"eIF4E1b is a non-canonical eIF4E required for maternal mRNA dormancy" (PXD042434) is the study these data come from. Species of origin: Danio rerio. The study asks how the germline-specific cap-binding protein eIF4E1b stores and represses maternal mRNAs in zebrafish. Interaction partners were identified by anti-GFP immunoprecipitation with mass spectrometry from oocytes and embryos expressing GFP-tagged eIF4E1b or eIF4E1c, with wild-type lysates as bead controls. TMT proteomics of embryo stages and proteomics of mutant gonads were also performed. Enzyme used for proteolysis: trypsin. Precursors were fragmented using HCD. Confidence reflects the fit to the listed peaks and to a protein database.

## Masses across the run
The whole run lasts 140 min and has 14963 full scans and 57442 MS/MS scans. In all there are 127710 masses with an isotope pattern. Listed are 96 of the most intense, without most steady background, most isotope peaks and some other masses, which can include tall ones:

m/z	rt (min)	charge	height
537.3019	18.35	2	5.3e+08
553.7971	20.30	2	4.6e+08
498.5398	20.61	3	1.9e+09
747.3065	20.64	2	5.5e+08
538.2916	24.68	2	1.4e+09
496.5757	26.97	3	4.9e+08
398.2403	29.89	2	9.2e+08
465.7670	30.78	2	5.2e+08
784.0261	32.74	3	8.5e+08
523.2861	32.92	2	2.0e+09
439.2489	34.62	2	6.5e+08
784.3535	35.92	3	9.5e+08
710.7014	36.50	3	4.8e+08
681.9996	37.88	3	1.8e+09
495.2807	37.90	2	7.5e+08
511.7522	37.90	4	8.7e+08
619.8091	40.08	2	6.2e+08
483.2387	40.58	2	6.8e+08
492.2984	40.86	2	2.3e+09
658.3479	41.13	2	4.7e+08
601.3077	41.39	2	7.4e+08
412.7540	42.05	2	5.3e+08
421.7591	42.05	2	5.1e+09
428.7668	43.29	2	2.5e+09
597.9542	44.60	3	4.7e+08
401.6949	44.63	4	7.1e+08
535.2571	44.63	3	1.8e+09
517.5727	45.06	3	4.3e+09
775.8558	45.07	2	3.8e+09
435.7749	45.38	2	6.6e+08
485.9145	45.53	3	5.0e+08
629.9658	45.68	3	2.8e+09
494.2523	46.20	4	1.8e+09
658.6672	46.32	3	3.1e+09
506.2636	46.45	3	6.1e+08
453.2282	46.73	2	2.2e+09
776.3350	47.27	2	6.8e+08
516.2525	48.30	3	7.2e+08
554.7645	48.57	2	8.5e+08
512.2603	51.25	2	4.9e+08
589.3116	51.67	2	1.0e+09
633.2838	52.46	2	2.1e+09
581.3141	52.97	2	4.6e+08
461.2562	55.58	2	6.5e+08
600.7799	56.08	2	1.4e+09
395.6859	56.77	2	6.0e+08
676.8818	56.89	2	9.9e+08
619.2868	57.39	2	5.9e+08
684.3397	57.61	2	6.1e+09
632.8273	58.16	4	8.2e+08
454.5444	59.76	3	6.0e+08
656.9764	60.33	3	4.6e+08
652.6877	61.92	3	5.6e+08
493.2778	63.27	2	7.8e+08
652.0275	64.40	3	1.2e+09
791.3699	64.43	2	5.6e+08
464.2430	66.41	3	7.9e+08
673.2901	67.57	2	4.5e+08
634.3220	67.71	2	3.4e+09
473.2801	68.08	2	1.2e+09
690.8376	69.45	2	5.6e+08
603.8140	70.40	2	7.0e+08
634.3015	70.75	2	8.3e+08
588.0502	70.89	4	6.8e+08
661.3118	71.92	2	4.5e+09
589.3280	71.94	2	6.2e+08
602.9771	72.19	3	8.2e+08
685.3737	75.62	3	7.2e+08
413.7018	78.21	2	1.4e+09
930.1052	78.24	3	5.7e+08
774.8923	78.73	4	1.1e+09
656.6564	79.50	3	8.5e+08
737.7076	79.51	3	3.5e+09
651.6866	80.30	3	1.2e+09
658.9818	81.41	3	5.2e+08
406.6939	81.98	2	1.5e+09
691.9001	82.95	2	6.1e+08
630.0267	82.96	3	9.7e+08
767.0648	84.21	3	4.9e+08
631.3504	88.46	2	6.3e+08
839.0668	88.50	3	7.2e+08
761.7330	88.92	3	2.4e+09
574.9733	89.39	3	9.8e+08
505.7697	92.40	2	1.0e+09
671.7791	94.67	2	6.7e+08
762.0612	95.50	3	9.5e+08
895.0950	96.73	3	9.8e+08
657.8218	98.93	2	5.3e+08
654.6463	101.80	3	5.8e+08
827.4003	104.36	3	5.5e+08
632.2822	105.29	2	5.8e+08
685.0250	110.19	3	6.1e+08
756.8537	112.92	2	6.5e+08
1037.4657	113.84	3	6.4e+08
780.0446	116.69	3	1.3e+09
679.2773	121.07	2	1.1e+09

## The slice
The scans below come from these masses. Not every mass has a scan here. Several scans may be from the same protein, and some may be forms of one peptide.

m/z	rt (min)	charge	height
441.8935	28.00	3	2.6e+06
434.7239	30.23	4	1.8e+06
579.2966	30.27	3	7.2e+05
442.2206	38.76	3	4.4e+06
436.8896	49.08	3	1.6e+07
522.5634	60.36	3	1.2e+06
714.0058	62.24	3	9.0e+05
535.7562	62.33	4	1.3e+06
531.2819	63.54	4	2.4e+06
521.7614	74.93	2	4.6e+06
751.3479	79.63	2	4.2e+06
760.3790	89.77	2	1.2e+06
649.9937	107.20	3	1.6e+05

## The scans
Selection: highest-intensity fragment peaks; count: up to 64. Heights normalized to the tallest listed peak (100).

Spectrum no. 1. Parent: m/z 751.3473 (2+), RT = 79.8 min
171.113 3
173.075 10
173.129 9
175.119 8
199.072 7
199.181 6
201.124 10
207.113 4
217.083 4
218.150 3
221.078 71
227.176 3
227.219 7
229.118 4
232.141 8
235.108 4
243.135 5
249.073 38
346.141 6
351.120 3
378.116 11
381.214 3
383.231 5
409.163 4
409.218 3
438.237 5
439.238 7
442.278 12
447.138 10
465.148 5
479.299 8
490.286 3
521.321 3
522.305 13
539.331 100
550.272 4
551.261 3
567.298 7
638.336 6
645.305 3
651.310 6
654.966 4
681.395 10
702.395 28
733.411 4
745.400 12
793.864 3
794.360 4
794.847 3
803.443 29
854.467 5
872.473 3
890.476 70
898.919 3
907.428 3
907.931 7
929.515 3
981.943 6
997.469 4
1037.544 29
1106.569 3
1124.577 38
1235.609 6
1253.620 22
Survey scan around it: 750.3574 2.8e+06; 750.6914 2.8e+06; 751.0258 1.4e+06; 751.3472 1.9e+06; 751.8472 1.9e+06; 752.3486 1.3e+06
Suggested sequence: none found

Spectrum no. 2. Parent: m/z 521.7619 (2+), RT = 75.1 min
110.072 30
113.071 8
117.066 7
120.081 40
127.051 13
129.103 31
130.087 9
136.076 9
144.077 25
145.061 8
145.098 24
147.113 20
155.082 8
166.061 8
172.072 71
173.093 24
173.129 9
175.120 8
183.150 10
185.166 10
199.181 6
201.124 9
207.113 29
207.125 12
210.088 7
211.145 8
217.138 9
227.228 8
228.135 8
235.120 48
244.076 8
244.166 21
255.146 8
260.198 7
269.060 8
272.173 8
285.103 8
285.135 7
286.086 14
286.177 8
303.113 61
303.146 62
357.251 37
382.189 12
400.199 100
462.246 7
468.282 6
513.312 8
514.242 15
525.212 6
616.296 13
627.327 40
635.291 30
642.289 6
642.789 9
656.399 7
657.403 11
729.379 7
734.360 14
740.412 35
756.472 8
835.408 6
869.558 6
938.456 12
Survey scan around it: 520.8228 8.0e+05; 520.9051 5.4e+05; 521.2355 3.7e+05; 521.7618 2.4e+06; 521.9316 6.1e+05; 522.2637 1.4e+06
Suggested sequence: NGMILNPHF, confident
Peaks accounted for: 303.146 (y2), 400.199 (y3), 514.242 (y4), 627.327 (y5), 740.412 (y6), 172.072 (b2), 303.113 (b3), 285.135 (y2-18), 382.189 (y3-18), 285.103 (b3-18), 286.086 (b3-17), 144.077 (a2), 207.125 (internal PH-28), 228.135 (internal LN), 235.120 (internal PH), 462.246 (internal LNPH), 110.072 (imm. H), 120.081 (imm. F)

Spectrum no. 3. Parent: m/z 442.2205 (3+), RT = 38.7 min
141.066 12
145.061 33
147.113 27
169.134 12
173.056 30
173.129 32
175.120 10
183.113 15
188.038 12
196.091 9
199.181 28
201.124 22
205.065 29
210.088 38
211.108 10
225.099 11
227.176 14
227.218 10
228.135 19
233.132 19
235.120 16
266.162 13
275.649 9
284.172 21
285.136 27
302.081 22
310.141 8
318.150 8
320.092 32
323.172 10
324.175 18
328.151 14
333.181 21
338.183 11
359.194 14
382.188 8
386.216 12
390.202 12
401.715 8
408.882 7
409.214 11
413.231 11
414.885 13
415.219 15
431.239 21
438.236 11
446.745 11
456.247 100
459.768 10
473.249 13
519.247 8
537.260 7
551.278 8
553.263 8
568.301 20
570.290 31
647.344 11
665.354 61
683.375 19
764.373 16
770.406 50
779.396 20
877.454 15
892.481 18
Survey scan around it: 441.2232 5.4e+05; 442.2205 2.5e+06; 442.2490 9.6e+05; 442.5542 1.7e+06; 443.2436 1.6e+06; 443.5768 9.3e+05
Suggested sequence: N(+0.98)GM(+15.99)ILNPHFHK, confident
Peaks accounted for: 147.113 (y1), 284.172 (y2), 431.239 (y3), 568.301 (y4), 665.354 (y5), 333.181 (y5^2), 779.396 (y6), 390.202 (y6^2), 892.481 (y7), 446.745 (y7^2), 173.056 (b2), 320.092 (b3), 266.162 (y2-18), 413.231 (y3-18), 551.278 (y4-17), 438.236 (y7-17^2), 302.081 (b3-18), 145.061 (a2), 318.150 (internal GM(+15.99)I), 382.188 (internal PHF), 519.247 (internal PHFH)

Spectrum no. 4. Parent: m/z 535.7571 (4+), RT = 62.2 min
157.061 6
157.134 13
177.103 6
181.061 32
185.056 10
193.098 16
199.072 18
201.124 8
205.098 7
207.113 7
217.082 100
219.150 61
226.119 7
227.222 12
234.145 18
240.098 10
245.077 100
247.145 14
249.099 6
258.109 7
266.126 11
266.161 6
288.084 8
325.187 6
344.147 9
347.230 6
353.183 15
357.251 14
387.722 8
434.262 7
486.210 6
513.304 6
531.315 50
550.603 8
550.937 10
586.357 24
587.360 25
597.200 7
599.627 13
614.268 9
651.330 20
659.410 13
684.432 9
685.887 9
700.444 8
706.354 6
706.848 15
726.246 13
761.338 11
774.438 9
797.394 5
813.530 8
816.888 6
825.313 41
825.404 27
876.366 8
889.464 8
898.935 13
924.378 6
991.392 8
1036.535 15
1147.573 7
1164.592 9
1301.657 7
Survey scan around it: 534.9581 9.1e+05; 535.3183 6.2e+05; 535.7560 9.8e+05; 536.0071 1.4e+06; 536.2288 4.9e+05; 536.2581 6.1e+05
Suggested sequence: DEVFGYQHQFDDKPSLSK, confident
Peaks accounted for: 234.145 (y2), 347.230 (y3), 434.262 (y4), 531.315 (y5), 266.161 (y5^2), 659.410 (y6), 774.438 (y7), 387.722 (y7^2), 889.464 (y8), 1036.535 (y9), 1164.592 (y10), 1301.657 (y11), 651.330 (y11^2), 825.404 (y14^2), 550.603 (y14^3), 898.935 (y15^2), 599.627 (y15^3), 245.077 (b2), 344.147 (b3), 513.304 (y5-18), 1147.573 (y10-17), 706.354 (y12-18^2), 706.848 (y12-17^2), 816.888 (y14-17^2), 217.082 (a2), 177.103 (internal FG-28), 201.124 (internal SL), 205.098 (internal FG), 219.150 (internal VF-28), 247.145 (internal VF), 266.126 (internal QH), 486.210 (internal GYQH), 550.937 (y14^3 iso1)

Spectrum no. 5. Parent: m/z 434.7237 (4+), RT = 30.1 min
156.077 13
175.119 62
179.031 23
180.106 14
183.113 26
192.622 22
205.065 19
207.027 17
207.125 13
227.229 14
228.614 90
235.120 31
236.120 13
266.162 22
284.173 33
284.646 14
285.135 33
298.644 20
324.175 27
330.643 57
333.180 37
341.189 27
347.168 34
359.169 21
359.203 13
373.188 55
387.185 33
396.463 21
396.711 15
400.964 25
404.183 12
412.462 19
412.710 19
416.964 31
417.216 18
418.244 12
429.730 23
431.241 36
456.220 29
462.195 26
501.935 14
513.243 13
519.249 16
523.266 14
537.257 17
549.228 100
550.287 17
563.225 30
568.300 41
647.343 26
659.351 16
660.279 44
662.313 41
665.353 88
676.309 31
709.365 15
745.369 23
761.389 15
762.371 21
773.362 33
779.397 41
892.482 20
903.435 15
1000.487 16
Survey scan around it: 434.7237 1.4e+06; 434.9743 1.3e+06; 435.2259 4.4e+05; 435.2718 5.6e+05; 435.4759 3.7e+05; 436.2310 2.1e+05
Relative to scan 3, the neutral mass is about 411.23 Da heavier. Recurring here: scan 3's y2, y3, y4, y5, y5^2, y6 and y7.
Suggested sequence: APSRN(+0.98)GM(+15.99)ILNPHFHK, fairly confident
Peaks accounted for: 284.173 (y2), 431.241 (y3), 568.300 (y4), 665.353 (y5), 333.180 (y5^2), 779.397 (y6), 892.482 (y7), 523.266 (y13^3), 416.964 (y14^4), 266.162 (y2-18), 550.287 (y4-18), 762.371 (y6-17), 417.216 (y14^4 iso1)

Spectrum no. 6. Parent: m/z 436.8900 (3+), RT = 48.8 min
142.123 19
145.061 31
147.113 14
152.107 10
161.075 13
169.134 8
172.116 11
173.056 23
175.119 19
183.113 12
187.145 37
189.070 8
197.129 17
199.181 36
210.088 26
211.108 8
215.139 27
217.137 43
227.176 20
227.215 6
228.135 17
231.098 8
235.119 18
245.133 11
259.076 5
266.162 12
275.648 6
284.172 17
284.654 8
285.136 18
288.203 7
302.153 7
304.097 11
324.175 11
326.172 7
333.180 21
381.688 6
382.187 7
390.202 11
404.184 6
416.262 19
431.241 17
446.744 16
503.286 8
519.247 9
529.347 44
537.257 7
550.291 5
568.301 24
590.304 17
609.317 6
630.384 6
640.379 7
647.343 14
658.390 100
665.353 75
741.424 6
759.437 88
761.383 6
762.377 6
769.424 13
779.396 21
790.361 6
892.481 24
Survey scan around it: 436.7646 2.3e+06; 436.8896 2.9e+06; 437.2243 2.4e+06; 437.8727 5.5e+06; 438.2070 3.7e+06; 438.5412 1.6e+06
Against scan 3, this peptide measures about 15.99 Da lighter. Shared peaks include scan 3's y3, y4, y5, y5^2, y6, y6^2, y7 and y7^2. Shifted by that mass: that scan's b3 to 304.097.
Suggested sequence: N(+0.98)GMILNPHFHK, confident
Peaks accounted for: 147.113 (y1), 284.172 (y2), 431.241 (y3), 568.301 (y4), 284.654 (y4^2), 665.353 (y5), 333.180 (y5^2), 779.396 (y6), 390.202 (y6^2), 892.481 (y7), 446.744 (y7^2), 503.286 (y8^2), 173.056 (b2), 304.097 (b3), 266.162 (y2-18), 550.291 (y4-18), 762.377 (y6-17), 381.688 (y6-17^2), 145.061 (a2), 302.153 (internal GMI), 382.187 (internal PHF), 519.247 (internal PHFH)

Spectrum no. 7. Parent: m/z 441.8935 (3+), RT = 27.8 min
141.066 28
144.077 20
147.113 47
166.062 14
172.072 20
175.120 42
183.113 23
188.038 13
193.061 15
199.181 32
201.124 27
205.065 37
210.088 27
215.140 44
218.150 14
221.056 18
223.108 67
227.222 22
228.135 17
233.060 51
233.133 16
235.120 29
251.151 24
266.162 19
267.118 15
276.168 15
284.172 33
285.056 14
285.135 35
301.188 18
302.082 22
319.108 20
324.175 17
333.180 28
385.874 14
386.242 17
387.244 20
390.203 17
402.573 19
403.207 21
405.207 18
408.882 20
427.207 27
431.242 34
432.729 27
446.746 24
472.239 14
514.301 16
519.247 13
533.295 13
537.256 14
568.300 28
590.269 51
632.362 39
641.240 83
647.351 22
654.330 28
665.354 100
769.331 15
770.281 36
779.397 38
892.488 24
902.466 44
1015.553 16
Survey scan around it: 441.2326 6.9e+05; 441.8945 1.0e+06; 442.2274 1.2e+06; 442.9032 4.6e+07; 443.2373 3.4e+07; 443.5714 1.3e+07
Against scan 3, this peptide measures about 0.98 Da lighter. The peaks in common include that scan's y3, y4, y5, y5^2, y6, y6^2, y7 and y7^2. Shifted by that mass: scan 3's b2 to 172.072, b3 to 319.108.
Suggested sequence: NGM(+15.99)ILNPHFHK, confident
Peaks accounted for: 147.113 (y1), 284.172 (y2), 431.242 (y3), 568.300 (y4), 665.354 (y5), 333.180 (y5^2), 779.397 (y6), 390.203 (y6^2), 892.488 (y7), 446.746 (y7^2), 172.072 (b2), 319.108 (b3), 266.162 (y2-18), 302.082 (b3-17), 144.077 (a2), 519.247 (internal PHFH)

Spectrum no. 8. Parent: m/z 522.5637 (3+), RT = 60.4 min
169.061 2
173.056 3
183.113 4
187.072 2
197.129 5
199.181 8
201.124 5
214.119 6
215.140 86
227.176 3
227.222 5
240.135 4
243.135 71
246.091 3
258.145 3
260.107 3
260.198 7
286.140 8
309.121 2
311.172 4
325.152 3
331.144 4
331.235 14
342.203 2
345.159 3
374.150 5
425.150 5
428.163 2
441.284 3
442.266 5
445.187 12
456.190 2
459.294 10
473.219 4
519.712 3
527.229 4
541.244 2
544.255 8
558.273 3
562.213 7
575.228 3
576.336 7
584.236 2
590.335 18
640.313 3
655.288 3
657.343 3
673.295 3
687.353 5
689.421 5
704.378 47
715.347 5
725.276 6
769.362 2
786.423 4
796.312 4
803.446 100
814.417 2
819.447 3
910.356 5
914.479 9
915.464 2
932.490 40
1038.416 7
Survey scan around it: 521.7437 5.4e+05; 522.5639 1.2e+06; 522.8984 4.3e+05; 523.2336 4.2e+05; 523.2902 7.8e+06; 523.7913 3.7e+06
Suggested sequence: GDLLEGANAYHC[+45.9877]EK, fairly confident
Peaks accounted for: 425.150 (y3), 562.213 (y4), 725.276 (y5), 796.312 (y6), 910.356 (y7), 1038.416 (y9), 519.712 (y9^2), 584.236 (y10^2), 173.056 (b2), 286.140 (b3), 575.228 (y10-18^2), 258.145 (a3)
Looks chimeric with: LEVNMQALK [z=2] - 243.135 (b2), 260.198 (y2), 331.235 (y3), 342.203 (b3), 459.294 (y4), 590.335 (y5), 704.378 (y6), 715.347 (b6), 803.446 (y7), 932.490 (y8)

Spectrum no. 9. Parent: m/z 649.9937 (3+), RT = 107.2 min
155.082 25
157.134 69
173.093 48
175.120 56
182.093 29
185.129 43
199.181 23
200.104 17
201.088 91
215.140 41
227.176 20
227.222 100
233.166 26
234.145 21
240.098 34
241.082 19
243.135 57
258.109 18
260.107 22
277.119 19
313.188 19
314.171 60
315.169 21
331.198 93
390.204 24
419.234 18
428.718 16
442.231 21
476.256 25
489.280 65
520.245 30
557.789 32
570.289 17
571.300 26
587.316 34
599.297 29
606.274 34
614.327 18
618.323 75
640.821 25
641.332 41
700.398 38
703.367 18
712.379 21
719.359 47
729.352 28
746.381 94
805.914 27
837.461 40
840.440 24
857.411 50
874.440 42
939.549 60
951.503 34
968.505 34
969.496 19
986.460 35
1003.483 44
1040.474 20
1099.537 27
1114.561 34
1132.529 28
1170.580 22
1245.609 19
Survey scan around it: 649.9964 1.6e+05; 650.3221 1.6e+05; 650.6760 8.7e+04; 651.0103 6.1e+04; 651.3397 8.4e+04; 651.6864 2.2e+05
Suggested sequence: AELLEFLEEQQESNIR, confident
Peaks accounted for: 175.120 (y1), 489.280 (y4), 618.323 (y5), 746.381 (y6), 874.440 (y7), 1003.483 (y8), 1132.529 (y9), 1245.609 (y10), 201.088 (b2), 314.171 (b3), 703.367 (b6), 729.352 (y6-17), 857.411 (y7-17), 428.718 (y7-18^2), 986.460 (y8-17), 173.093 (a2), 315.169 (internal SNI), 390.204 (internal LEF)

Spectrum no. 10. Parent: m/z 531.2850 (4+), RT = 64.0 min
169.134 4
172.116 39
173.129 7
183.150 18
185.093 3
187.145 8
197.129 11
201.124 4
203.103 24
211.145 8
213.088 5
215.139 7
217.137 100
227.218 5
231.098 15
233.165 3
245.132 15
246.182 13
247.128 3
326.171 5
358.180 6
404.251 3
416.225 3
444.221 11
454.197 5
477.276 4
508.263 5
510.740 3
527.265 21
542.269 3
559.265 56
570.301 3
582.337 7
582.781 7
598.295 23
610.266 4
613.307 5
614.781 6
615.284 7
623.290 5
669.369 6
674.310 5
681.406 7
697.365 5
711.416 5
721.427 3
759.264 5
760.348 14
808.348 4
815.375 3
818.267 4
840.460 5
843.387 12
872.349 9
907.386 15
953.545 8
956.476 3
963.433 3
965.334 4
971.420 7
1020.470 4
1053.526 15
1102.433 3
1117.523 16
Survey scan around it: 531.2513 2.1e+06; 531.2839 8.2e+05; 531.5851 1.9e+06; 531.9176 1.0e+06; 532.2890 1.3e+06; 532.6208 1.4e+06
Suggested sequence: RTGEPGVEETILEGHIGVTK, fairly confident
Peaks accounted for: 404.251 (y4), 711.416 (y7), 840.460 (y8), 953.545 (y9), 477.276 (y9^2), 444.221 (b4), 598.295 (b6), 697.365 (b7), 416.225 (a4), 570.301 (a6), 669.369 (a7)

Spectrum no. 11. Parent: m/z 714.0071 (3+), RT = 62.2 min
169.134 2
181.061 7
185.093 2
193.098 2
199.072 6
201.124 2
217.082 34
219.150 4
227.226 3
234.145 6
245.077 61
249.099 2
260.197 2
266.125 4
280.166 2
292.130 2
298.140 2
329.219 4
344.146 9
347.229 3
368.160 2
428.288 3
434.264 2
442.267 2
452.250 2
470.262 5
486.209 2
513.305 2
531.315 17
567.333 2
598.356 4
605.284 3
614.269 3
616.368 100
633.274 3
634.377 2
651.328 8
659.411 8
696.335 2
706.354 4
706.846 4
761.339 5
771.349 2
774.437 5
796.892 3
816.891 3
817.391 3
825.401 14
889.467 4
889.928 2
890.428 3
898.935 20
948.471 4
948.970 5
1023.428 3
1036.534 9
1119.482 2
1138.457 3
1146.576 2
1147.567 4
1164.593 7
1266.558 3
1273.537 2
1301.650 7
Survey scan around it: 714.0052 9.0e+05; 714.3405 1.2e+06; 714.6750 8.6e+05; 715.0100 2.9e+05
The same neutral mass as scan 4, in a different charge state and at about the same time. The peaks in common include scan 4's y7, y8, y9, y10, y11, y11^2, y14^2 and y15^2.
Suggested sequence: DEVFGYQHQFDDKPSLSK, confident
Peaks accounted for: 234.145 (y2), 347.229 (y3), 434.264 (y4), 531.315 (y5), 659.411 (y6), 774.437 (y7), 889.467 (y8), 1036.534 (y9), 1164.593 (y10), 1301.650 (y11), 651.328 (y11^2), 796.892 (y13^2), 825.401 (y14^2), 898.935 (y15^2), 948.471 (y16^2), 245.077 (b2), 344.146 (b3), 329.219 (y3-18), 513.305 (y5-18), 1146.576 (y10-18), 1147.567 (y10-17), 706.354 (y12-18^2), 706.846 (y12-17^2), 816.891 (y14-17^2), 889.928 (y15-18^2), 890.428 (y15-17^2), 217.082 (a2), 185.093 (internal PS), 201.124 (internal SL), 266.125 (internal QH), 292.130 (internal YQ), 368.160 (internal FGY), 486.209 (internal GYQH), 817.391 (y14-17^2 iso1), 948.970 (y16^2 iso1)

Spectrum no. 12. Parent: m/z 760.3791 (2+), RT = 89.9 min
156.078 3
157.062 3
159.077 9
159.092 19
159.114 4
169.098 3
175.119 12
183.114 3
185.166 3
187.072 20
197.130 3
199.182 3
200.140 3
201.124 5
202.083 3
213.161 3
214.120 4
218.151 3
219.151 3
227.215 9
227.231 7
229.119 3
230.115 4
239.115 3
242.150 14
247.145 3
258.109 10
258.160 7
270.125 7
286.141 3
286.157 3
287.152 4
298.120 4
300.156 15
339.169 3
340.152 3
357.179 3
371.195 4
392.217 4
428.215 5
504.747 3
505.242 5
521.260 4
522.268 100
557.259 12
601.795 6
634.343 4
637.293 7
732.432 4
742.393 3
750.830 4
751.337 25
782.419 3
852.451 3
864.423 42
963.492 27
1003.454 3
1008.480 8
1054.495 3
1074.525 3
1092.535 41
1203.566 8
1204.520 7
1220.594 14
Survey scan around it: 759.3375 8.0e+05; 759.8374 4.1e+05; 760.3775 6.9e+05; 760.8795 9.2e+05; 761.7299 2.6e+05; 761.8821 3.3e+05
Suggested sequence: DALQEVLNDPSYR, fairly confident
Peaks accounted for: 175.119 (y1), 522.268 (y4), 637.293 (y5), 751.337 (y6), 864.423 (y7), 963.492 (y8), 1092.535 (y9), 1220.594 (y10), 187.072 (b2), 300.156 (b3), 428.215 (b4), 557.259 (b5), 505.242 (y4-17), 1074.525 (y9-18), 1203.566 (y10-17), 601.795 (y10-18^2), 159.077 (a2), 185.166 (internal VL-28), 201.124 (internal EV-28), 213.161 (internal VL), 229.119 (internal EV), 230.115 (internal QE-28), 242.150 (internal LQ), 258.109 (internal QE), 339.169 (internal QEV-18), 357.179 (internal QEV), 371.195 (internal LQE)

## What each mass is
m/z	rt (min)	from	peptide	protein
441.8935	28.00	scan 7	NGM(+15.99)ILNPHFHK	rpl13
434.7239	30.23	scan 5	APSRN(+0.98)GM(+15.99)ILNPHFHK	rpl13
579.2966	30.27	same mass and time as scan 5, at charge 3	APSRN(+0.98)GM(+15.99)ILNPHFHK	rpl13
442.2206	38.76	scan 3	N(+0.98)GM(+15.99)ILNPHFHK	rpl13
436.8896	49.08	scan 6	N(+0.98)GMILNPHFHK	rpl13
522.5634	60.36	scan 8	GDLLEGANAYHC[+45.9877]EK	usp9
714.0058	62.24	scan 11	DEVFGYQHQFDDKPSLSK	usp9
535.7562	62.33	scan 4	DEVFGYQHQFDDKPSLSK	usp9
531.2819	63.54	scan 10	RTGEPGVEETILEGHIGVTK	usp9
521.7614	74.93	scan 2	NGMILNPHF	rpl13
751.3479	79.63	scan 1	unassigned	-
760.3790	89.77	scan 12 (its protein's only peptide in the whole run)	DALQEVLNDPSYR	ugt5f1 (rests on one peptide)
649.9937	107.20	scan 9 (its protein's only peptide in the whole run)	AELLEFLEEQQESNIR	DnaJ homolog subfamily C member 13 isoform X3 (A0AC58IT53) (rests on one peptide)

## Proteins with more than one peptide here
- Scans 2, 3, 5, 6 and 7: 3 peptides of Large ribosomal subunit protein eL13 (rpl13, Q90Z10). These scans cover residues 2-16 of its 211 residues.
- Scans 4, 8, 10 and 11: 3 peptides of ubiquitinyl hydrolase 1 (usp9, A0A8M2BF50). These scans cover residues 1420-1439, 1614-1631 and 1759-1772 of its 2594 residues.